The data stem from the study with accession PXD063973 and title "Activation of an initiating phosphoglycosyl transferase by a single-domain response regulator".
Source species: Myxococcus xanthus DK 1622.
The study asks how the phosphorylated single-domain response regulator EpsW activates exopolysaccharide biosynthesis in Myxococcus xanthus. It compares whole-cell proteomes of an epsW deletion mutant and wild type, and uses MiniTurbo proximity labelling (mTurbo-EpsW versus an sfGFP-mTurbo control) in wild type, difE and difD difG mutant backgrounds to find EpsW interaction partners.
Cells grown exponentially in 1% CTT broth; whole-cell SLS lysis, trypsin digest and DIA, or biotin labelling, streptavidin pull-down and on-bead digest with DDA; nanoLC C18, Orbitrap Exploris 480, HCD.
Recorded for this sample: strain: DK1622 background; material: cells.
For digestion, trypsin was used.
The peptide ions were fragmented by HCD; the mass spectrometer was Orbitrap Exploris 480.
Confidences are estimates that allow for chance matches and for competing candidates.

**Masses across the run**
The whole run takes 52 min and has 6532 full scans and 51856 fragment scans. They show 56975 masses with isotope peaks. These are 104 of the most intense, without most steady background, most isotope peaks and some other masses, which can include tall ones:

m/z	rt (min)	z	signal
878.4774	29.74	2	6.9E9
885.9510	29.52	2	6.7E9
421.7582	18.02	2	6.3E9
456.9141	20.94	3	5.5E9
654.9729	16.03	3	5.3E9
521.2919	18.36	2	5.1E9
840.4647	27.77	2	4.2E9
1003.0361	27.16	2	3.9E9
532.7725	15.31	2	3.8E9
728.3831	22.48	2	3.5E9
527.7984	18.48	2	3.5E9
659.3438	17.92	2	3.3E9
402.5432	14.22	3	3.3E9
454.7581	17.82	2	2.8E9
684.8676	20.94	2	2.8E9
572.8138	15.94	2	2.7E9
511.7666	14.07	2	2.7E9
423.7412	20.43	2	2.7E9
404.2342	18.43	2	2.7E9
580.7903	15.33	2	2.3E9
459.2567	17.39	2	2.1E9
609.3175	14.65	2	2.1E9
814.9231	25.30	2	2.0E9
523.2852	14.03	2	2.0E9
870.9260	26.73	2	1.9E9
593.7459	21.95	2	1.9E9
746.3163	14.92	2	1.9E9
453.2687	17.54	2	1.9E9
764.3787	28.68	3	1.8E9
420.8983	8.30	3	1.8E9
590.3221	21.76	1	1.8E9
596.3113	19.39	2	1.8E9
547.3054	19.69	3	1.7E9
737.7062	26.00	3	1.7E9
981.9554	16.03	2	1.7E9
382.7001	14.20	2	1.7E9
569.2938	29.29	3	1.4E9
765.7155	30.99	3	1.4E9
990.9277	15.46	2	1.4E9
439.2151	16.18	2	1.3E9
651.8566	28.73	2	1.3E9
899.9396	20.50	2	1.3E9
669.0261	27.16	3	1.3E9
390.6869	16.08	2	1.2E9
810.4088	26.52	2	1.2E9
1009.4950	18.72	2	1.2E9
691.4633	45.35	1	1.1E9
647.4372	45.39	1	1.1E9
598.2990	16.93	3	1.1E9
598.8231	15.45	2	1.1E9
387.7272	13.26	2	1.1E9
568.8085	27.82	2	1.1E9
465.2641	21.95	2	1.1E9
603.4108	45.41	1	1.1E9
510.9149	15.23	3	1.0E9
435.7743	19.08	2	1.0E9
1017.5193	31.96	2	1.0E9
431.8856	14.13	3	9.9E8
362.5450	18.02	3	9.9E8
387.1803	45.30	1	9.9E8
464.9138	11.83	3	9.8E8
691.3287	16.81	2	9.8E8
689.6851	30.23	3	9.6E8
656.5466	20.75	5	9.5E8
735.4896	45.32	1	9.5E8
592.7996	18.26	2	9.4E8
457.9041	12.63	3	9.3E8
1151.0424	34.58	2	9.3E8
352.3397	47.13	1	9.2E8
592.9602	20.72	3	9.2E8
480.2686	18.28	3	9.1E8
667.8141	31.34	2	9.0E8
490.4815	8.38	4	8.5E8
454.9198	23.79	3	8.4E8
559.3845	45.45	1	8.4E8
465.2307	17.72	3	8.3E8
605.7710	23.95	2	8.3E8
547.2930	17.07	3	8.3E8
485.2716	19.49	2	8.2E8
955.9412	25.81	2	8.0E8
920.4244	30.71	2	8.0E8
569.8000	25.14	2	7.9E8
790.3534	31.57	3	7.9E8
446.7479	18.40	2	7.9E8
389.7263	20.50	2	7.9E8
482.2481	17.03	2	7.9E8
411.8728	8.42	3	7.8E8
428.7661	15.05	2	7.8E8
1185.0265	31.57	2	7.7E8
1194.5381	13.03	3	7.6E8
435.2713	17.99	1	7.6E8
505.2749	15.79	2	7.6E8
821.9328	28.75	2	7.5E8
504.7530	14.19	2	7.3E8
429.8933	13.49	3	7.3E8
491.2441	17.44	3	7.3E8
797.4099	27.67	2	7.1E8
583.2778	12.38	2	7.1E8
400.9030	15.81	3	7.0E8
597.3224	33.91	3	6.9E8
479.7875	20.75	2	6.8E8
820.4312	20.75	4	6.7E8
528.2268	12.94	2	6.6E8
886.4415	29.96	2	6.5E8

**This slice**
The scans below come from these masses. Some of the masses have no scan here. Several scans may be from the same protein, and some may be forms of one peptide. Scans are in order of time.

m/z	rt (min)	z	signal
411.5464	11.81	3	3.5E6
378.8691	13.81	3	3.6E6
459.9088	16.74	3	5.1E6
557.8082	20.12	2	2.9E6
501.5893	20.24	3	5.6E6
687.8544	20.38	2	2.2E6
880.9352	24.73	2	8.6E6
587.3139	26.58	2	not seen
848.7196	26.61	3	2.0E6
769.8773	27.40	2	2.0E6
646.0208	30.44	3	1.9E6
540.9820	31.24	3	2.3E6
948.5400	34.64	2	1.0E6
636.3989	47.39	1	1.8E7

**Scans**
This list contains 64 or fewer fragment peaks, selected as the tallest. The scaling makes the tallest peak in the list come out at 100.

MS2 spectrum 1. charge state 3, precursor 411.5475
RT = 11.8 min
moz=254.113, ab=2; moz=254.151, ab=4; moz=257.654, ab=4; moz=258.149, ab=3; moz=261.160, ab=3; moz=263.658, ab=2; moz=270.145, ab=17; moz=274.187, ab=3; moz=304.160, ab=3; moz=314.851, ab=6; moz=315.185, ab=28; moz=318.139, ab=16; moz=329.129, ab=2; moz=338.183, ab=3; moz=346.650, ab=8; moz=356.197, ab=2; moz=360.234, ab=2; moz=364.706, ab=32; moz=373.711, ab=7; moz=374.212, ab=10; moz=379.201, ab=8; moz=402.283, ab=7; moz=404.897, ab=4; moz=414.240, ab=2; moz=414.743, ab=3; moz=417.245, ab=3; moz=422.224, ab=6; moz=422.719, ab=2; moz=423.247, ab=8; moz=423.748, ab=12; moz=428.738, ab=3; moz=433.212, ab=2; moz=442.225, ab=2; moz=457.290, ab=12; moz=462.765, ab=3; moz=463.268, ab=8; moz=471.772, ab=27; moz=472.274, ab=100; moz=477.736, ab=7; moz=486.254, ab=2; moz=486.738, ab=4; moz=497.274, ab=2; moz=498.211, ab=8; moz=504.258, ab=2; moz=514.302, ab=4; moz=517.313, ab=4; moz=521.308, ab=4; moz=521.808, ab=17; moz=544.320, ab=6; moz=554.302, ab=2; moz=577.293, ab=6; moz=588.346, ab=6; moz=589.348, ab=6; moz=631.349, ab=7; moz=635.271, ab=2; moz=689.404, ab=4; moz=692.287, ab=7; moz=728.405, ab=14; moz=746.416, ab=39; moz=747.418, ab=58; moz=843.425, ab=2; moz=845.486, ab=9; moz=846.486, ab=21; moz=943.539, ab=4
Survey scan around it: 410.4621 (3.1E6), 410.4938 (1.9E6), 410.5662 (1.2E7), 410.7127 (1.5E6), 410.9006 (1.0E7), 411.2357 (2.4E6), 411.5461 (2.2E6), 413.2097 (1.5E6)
Fragment matches:
y3+ 360.234
y4+ 457.290
y5+ 544.320
y6+ 631.349
y7+ 728.405
y7++ 364.706
y8+ 843.425
y8++ 422.224
y9++ 486.738
b2+ 261.160
y5-H2O++ 263.658
y7-NH3++ 356.197
y9-H2O++ 477.736
Likeliest peptide: FIEDPSSPGKR
Confidence: high
Source protein: Non-ribosomal peptide synthetase (mchB, Q1D517)
Apparently also in the isolation window: STVPVGTADKVR [z=3] - y2+ 274.187, y3+ 402.283, y5+ 588.346, y7+ 746.416, y8+ 845.486

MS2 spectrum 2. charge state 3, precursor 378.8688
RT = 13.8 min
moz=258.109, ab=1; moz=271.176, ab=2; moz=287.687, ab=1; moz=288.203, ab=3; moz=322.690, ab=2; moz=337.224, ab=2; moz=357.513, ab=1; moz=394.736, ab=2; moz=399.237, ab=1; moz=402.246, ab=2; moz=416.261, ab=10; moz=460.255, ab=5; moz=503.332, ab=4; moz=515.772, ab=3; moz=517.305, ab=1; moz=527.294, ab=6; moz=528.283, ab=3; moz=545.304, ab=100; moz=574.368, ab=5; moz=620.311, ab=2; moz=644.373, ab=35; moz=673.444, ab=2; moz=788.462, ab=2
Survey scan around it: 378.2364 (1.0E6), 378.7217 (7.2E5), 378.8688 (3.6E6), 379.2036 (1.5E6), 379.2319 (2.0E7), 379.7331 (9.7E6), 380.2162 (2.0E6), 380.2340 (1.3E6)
Fragment matches:
y4+ 503.332
y5+ 574.368
y5++ 287.687
y6+ 673.444
y6++ 337.224
y7+ 788.462
y7++ 394.736
y8++ 460.255
y9-NH3++ 515.772
Likeliest peptide: SQMDVASLKR
Confidence: fairly high
Source protein: Non-ribosomal peptide synthetase (mchB, Q1D517)

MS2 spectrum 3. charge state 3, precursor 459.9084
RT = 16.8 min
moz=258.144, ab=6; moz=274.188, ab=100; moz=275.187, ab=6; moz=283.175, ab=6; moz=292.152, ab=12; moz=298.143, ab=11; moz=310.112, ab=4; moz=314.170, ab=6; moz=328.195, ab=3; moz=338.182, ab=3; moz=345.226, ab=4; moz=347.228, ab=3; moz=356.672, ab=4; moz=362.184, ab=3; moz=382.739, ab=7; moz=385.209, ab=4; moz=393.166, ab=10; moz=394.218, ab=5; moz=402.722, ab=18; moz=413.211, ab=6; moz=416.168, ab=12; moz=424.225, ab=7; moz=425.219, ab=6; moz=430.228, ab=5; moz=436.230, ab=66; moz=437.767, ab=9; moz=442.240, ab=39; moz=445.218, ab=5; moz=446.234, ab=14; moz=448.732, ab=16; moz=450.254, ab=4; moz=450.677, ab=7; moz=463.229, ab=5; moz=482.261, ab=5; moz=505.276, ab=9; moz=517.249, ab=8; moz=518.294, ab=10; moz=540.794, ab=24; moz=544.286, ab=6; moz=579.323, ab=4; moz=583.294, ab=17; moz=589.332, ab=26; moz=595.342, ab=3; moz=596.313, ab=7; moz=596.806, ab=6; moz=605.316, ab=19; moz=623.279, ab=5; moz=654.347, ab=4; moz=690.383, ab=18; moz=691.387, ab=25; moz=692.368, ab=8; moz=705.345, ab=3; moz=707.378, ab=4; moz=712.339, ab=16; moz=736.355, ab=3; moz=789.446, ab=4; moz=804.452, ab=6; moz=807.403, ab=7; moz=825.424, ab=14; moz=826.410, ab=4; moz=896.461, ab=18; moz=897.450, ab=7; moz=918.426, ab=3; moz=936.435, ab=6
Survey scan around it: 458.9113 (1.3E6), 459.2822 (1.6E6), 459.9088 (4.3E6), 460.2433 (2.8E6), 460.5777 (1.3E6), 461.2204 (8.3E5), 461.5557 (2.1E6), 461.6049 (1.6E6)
Fragment matches:
y2+ 274.188
y4+ 446.234
y5+ 583.294
y5++ 292.152
y6+ 712.339
y6++ 356.672
y7+ 825.424
y7++ 413.211
y8+ 896.461
y8++ 448.732
y9++ 505.276
y10++ 540.794
y11++ 605.316
y12+++ 436.230
b3+ 298.143
b5+ 482.261
y7-H2O+ 807.403
y11-H2O++ 596.313
y11-NH3++ 596.806
internal EAI 314.170
internal EAIA 385.209
internal PEAIAL 595.342
Likeliest peptide: APEAIALEHGDVR
Confidence: high
Source protein: Non-ribosomal peptide synthetase (mchB, Q1D517)

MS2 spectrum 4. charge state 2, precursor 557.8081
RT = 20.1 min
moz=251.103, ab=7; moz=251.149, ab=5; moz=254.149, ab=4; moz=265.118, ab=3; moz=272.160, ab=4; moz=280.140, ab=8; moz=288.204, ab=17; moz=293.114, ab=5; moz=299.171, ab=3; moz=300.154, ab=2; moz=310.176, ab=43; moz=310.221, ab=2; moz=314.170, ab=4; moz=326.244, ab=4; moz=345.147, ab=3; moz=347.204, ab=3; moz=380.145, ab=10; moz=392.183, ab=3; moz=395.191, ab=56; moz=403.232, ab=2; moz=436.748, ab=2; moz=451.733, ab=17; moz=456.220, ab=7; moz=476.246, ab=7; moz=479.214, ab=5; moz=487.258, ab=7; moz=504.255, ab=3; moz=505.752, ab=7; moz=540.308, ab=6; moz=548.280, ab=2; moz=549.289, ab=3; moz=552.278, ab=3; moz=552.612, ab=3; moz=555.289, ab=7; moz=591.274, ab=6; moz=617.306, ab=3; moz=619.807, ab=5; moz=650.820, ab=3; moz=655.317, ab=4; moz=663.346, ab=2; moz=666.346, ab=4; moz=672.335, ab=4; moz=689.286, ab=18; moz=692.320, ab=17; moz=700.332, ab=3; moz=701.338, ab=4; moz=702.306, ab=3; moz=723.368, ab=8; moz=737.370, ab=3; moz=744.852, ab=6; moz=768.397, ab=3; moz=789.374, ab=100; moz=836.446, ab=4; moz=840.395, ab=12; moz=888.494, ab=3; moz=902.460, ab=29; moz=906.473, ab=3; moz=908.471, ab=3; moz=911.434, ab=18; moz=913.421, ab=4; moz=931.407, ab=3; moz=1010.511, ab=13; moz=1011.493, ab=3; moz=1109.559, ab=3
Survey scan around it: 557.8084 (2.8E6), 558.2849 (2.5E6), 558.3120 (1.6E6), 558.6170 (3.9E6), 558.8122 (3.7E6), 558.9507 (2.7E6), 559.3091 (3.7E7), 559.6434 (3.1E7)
Fragment matches:
y3+ 347.204
y4+ 476.246
y5+ 591.274
y6+ 692.320
y7+ 789.374
y7++ 395.191
y8+ 902.460
y8++ 451.733
b3+ 326.244
Likeliest peptide: LVLPTDETAR
Confidence: high
Source protein: Non-ribosomal peptide synthetase (mchB, Q1D517)
Apparently also in the isolation window: ALSYEVVAGQHDDLR [z=3] - b3+ 272.160, y2+ 288.204, y3+ 403.232, y5+ 655.317, y7+ 840.395, y8+ 911.434

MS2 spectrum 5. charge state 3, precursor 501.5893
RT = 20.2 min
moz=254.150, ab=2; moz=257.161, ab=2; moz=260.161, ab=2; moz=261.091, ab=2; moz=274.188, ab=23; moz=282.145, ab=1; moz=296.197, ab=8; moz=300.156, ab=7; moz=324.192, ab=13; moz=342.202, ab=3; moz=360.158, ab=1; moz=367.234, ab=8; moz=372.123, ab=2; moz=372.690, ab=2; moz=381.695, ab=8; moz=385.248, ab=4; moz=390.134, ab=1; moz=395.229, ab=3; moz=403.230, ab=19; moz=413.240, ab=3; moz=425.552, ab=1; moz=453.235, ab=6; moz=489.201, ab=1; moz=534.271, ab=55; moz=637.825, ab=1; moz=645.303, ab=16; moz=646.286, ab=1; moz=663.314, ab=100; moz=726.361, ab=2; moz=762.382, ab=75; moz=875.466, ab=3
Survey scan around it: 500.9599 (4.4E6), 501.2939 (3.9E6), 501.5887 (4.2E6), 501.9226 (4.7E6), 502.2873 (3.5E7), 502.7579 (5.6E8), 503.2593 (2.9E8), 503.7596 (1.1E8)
Fragment matches:
y2+ 274.188
y4+ 534.271
y5+ 663.314
y6+ 762.382
y6++ 381.695
y7+ 875.466
y2-NH3+ 257.161
y5-H2O+ 645.303
y5-NH3+ 646.286
y6-H2O++ 372.690
internal EM 261.091
internal LVE-H2O 324.192
internal LVE 342.202
internal EMV 360.158
internal EEM-H2O 372.123
internal EEM 390.134
internal VEEM 489.201
Likeliest peptide: GYFEKLVEEMVR selected as M+3
Confidence: fairly high
Source protein: Non-ribosomal peptide synthetase (mchB, Q1D517)

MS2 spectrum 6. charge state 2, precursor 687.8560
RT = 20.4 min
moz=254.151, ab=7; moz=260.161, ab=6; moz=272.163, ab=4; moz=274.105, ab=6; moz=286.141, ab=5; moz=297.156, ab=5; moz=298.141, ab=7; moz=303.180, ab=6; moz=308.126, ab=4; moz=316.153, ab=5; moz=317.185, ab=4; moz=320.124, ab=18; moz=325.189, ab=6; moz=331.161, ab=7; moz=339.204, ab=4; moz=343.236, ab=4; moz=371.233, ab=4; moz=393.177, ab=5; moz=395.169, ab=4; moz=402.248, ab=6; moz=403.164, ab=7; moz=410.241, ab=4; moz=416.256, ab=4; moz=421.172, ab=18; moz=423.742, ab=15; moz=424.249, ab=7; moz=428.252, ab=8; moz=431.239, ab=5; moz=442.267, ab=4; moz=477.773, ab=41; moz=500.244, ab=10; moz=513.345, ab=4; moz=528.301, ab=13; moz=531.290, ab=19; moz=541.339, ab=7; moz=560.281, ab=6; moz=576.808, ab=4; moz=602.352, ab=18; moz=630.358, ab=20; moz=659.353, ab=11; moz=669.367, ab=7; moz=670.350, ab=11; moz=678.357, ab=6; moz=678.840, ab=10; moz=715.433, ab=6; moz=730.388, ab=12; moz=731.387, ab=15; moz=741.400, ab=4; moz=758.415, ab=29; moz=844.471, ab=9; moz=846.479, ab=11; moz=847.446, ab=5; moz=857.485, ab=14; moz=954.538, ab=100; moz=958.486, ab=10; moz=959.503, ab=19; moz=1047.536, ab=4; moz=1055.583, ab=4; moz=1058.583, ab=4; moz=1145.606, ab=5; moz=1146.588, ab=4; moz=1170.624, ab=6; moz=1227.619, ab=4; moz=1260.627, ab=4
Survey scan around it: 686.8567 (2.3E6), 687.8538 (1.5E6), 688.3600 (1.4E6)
Fragment matches:
y2+ 303.180
y3+ 402.248
y4+ 531.290
y5+ 630.358
y6+ 758.415
y7+ 857.485
y8+ 954.538
y8++ 477.773
y9+ 1055.583
y9++ 528.301
y10+ 1170.624
y11+ 1227.619
b3+ 320.124
b4+ 421.172
y6-NH3+ 741.400
y10-H2O++ 576.808
b4-H2O+ 403.164
a4+ 393.177
prec-H2O++ 678.840
internal GDT 274.105
internal PVQ 325.189
Likeliest peptide: FGDTPVQVEVQR
Confidence: high
Source protein: JmjC domain protein (MXAN_4409, Q1D443)

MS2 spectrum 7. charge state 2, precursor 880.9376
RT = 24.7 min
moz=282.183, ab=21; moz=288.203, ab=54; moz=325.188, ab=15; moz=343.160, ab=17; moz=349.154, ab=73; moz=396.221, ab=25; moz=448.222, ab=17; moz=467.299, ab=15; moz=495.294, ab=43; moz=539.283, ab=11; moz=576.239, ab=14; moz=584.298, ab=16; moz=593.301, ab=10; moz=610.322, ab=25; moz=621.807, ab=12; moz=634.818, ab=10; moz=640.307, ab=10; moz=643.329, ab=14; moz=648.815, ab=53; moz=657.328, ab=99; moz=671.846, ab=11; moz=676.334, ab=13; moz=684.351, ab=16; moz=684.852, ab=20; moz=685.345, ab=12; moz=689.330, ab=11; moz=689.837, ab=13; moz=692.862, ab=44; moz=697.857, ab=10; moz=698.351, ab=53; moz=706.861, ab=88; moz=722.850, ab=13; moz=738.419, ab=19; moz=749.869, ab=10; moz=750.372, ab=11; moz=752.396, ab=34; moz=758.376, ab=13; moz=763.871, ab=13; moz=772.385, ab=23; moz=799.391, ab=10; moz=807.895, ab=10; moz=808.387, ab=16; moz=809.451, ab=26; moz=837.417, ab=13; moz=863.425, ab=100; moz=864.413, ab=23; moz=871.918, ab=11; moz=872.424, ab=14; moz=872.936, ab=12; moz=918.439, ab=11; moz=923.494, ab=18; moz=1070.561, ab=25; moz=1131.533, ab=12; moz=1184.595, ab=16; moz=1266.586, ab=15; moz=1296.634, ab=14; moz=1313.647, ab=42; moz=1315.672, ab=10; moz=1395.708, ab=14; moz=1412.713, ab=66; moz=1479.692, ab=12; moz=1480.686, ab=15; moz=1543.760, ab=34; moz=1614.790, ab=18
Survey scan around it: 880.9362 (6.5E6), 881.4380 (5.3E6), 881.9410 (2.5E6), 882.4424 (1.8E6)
Fragment matches:
y5+ 539.283
y6+ 610.322
b7+ 808.387
b14+ 1543.760
b15+ 1614.790
y6-NH3+ 593.301
y11-NH3+ 1184.595
b6-H2O+ 689.330
prec-H2O++ 871.918
prec-NH3++ 872.424
Likeliest peptide: LPDAYFTELTASYAAK
Confidence: low
Source protein: Aminotransferase, classes I and II (MXAN_3751, Q1D5Z0), if the peptide is right

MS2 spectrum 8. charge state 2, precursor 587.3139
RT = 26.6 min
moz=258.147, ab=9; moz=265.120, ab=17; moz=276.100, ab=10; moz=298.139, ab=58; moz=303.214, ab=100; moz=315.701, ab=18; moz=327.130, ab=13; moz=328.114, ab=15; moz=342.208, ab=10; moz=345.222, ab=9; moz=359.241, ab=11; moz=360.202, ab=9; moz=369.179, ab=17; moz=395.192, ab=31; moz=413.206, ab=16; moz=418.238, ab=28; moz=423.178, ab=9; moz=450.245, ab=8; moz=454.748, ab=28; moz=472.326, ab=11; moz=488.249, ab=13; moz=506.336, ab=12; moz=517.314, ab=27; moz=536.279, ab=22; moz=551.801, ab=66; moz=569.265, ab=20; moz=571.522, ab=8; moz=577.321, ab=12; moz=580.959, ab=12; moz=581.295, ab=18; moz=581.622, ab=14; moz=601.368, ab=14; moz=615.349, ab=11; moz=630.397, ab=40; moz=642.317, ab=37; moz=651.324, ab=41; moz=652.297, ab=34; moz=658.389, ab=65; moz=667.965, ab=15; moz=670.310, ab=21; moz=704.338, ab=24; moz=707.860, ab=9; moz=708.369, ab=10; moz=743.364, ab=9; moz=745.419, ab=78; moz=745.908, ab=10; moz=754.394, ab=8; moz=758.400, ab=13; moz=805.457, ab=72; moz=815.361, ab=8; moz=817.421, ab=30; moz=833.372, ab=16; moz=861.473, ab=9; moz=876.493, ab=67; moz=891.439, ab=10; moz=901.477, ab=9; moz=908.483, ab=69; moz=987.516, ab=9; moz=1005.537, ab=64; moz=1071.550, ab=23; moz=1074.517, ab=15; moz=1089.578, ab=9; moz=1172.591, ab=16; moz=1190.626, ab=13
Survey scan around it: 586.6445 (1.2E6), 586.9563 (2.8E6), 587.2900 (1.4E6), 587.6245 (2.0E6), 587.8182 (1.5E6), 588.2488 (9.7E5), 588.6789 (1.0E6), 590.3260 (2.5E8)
Fragment matches:
y3+ 359.241
y4+ 472.326
y5+ 601.368
y6+ 658.389
y7+ 805.457
y8+ 876.493
y9+ 1005.537
y10++ 551.801
b3+ 298.139
b4+ 369.179
y9-H2O+ 987.516
Likeliest peptide: APEAFGELIAR
Confidence: high
Source protein: Non-ribosomal peptide synthetase (mchB, Q1D517)

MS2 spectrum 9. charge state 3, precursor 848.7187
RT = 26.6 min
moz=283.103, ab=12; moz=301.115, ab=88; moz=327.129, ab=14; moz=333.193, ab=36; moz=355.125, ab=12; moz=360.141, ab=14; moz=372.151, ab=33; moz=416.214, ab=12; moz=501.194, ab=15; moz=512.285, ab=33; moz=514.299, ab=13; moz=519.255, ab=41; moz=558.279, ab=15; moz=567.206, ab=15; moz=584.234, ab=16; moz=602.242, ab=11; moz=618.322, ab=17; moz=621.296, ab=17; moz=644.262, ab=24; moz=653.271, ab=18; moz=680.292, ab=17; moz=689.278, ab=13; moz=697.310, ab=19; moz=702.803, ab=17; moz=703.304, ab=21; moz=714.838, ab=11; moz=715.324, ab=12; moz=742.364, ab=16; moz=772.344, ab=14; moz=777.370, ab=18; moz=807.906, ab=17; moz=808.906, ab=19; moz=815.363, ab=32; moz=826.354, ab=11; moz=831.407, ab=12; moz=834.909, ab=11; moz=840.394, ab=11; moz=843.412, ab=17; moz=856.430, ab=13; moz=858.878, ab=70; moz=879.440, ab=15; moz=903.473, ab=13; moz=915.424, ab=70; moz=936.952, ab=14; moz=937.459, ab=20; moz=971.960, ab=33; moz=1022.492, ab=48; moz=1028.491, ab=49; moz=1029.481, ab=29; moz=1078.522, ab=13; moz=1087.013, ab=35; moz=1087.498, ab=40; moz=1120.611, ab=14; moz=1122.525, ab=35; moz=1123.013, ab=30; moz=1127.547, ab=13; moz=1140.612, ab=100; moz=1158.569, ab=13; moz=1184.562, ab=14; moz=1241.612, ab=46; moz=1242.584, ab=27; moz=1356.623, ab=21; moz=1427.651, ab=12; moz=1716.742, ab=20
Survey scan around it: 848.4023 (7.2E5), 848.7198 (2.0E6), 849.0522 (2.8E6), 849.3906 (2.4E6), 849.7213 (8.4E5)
Fragment matches:
y2+ 333.193
y4+ 519.255
y5+ 618.322
y7+ 856.430
y9+ 1028.491
y10+ 1127.547
y11+ 1184.562
y12++ 621.296
y13+ 1356.623
y14+ 1427.651
y16++ 815.363
y17+ 1716.742
y17++ 858.878
y19++ 971.960
y20++ 1022.492
y21++ 1087.013
y22++ 1122.525
b3+ 301.115
b4+ 372.151
b5+ 501.194
b6+ 602.242
b7+ 715.324
b3-H2O+ 283.103
b4-NH3+ 355.125
b6-H2O+ 584.234
b7-H2O+ 697.310
Likeliest peptide: DNAAETLLSSDADGGVGDTHVGEWK
Confidence: high
Source protein: Non-ribosomal peptide synthetase (mchB, Q1D517)

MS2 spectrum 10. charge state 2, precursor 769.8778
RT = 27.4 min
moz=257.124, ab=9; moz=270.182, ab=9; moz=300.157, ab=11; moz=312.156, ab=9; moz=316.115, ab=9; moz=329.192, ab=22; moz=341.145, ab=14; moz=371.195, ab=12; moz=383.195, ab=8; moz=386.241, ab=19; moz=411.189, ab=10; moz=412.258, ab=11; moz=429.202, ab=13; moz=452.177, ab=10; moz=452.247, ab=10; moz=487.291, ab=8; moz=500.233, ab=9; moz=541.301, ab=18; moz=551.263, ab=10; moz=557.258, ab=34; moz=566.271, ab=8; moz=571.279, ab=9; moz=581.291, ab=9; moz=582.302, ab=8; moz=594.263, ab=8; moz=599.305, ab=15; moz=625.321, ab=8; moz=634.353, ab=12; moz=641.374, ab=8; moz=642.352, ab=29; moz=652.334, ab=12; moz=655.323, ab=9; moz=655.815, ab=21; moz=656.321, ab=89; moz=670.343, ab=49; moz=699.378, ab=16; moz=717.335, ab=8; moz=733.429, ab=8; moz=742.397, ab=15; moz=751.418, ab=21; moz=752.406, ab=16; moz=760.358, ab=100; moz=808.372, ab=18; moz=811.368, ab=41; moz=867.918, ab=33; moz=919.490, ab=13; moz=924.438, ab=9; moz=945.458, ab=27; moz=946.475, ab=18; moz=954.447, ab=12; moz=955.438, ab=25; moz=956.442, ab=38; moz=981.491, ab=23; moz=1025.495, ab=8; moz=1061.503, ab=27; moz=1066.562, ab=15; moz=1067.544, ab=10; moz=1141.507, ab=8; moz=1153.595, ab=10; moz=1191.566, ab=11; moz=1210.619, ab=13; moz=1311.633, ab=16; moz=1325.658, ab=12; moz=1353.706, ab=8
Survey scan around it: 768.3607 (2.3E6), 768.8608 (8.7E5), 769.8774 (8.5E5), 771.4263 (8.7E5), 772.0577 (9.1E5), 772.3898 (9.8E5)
Fragment matches:
y4+ 386.241
y5+ 487.291
y6+ 634.353
y7+ 733.429
y9+ 919.490
y10+ 1066.562
y11+ 1153.595
y12+ 1210.619
y13+ 1325.658
Likeliest peptide: GGVDGSFDAVFTPAAK
Confidence: fairly high
Source protein: Non-ribosomal peptide synthetase (mchB, Q1D517)

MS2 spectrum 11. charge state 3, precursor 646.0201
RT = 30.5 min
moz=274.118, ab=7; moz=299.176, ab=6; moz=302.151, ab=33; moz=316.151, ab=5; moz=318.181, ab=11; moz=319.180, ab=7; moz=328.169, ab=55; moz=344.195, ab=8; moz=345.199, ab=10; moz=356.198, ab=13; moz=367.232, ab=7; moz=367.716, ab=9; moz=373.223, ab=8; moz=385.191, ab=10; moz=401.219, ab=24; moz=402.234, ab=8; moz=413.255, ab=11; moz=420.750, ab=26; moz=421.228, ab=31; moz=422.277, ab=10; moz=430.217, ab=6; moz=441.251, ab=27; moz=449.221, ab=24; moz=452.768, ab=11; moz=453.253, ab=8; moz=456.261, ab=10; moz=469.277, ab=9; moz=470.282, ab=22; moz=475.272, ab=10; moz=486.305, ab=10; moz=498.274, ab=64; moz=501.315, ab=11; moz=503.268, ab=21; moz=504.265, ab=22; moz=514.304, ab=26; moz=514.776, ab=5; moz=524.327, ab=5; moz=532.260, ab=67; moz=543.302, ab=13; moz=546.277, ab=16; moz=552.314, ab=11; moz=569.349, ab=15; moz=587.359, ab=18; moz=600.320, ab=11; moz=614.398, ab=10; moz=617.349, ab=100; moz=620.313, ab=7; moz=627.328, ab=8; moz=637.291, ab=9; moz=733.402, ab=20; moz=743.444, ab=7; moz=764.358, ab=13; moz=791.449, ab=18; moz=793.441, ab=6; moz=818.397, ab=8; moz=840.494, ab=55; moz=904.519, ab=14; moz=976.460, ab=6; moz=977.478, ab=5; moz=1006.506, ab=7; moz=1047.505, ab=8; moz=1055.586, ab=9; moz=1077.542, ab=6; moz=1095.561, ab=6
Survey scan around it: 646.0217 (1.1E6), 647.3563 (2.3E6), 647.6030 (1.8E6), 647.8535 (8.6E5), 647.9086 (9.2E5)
Fragment matches:
y5+ 501.315
y6+ 614.398
y7+ 743.444
y8+ 840.494
y8++ 420.750
y11+ 1055.586
b7+ 620.313
b8+ 733.402
b12+ 1095.561
b11-H2O+ 1006.506
b12-H2O+ 1077.542
Likeliest peptide: SAHGPVALFGSAPEIVVGAR selected as M+1
Confidence: fairly high
Source protein: Non-ribosomal peptide synthetase (mchB, Q1D517)

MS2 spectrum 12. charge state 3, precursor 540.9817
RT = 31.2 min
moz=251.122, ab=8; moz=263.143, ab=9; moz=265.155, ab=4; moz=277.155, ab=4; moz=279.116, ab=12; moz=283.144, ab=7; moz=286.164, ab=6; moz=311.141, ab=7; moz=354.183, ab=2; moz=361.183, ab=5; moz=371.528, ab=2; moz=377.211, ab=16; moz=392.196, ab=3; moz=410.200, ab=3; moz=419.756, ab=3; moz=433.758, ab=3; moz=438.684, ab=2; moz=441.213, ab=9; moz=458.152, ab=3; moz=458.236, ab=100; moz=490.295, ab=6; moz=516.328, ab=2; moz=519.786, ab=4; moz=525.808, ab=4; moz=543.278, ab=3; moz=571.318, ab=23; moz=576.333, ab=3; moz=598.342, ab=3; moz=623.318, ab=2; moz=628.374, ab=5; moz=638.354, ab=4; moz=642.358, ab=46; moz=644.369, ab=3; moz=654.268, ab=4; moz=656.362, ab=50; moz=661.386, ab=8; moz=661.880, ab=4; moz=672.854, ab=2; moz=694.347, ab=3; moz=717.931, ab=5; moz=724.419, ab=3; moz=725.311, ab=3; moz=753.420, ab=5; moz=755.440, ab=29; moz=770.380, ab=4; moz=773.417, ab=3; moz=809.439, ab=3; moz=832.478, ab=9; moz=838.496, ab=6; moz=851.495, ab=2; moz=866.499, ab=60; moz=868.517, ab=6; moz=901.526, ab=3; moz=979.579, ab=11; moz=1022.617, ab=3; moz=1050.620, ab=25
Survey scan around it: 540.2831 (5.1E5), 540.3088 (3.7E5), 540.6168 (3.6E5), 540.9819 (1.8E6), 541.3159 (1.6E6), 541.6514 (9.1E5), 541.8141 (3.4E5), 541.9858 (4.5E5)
Fragment matches:
y3+ 361.183
y4+ 458.236
y5+ 571.318
y5++ 286.164
y6+ 642.358
y7+ 755.440
y8+ 868.517
b5+ 543.278
b6+ 656.362
b7+ 753.420
b7++ 377.211
b8+ 866.499
b8++ 433.758
b9+ 979.579
b9++ 490.295
b10+ 1050.620
y4-NH3+ 441.213
y8-NH3+ 851.495
b6-H2O+ 638.354
Likeliest peptide: KLDGELPILALPADR
Confidence: high
Source protein: Non-ribosomal peptide synthetase (mchB, Q1D517)

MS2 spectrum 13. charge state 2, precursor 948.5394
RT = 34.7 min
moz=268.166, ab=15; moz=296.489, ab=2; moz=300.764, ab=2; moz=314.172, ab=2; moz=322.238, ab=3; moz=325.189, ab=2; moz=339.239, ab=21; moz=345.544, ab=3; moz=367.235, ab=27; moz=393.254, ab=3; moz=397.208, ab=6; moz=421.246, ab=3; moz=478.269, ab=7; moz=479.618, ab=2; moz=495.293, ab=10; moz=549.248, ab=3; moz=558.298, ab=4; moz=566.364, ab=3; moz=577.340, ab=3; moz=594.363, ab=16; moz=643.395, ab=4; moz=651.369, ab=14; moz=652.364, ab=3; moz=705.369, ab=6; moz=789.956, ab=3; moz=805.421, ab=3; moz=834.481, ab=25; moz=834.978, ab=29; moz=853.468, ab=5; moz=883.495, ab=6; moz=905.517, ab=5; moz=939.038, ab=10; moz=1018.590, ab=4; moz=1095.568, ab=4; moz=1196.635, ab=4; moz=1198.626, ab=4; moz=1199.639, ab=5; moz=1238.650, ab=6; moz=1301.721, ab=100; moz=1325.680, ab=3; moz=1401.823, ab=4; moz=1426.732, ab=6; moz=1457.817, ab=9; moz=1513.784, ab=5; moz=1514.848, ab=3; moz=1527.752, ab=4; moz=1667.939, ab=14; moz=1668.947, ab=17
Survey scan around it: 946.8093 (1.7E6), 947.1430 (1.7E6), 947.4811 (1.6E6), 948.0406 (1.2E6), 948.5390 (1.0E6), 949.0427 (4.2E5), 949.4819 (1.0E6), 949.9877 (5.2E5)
Fragment matches:
y7+ 643.395
y9+ 905.517
y10+ 1018.590
y13+ 1301.721
y13++ 651.369
y15+ 1457.817
y17+ 1667.939
y17++ 834.481
b3+ 325.189
b5+ 495.293
b6+ 594.363
b4-NH3+ 421.246
b5-NH3+ 478.269
b6-NH3+ 577.340
a6+ 566.364
prec-H2O++ 939.038
internal PIG 268.166
internal VPIG 367.235
internal PGEL 397.208
y17++ 13C 834.978
y17+ 13C 1668.947
Likeliest peptide: QVPIGVPGELYVGGVALAR selected as M+1
Confidence: fairly high
Source protein: Non-ribosomal peptide synthetase (mchB, Q1D517)

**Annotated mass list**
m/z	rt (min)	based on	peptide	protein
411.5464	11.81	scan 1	FIEDPSSPGKR	mchB
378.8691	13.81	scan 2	SQMDVASLKR	mchB
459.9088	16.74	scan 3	APEAIALEHGDVR	mchB
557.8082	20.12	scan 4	LVLPTDETAR	mchB
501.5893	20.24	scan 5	GYFEKLVEEMVR selected as M+3	mchB
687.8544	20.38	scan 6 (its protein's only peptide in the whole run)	FGDTPVQVEVQR	JmjC domain protein (Q1D443) (rests on one peptide)
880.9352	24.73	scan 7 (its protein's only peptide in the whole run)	LPDAYFTELTASYAAK (only a guess)	Aminotransferase, classes I and II (Q1D5Z0), if the peptide is right (rests on one peptide)
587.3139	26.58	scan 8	APEAFGELIAR	mchB
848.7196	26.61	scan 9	DNAAETLLSSDADGGVGDTHVGEWK	mchB
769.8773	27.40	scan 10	GGVDGSFDAVFTPAAK	mchB
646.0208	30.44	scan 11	SAHGPVALFGSAPEIVVGAR selected as M+1	mchB
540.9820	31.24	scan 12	KLDGELPILALPADR	mchB
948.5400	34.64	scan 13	QVPIGVPGELYVGGVALAR selected as M+1	mchB
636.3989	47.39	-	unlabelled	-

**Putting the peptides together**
- Scans 1, 2, 3, 4, 5, 8, 9, 10, 11, 12 and 13: 11 peptides of Non-ribosomal peptide synthetase (mchB, Q1D517). These scans cover residues 67-76, 228-242, 458-469, 724-734, 873-883, 956-980, 1341-1376, 2015-2027, 2210-2219 and 2325-2343 of its 3048 residues.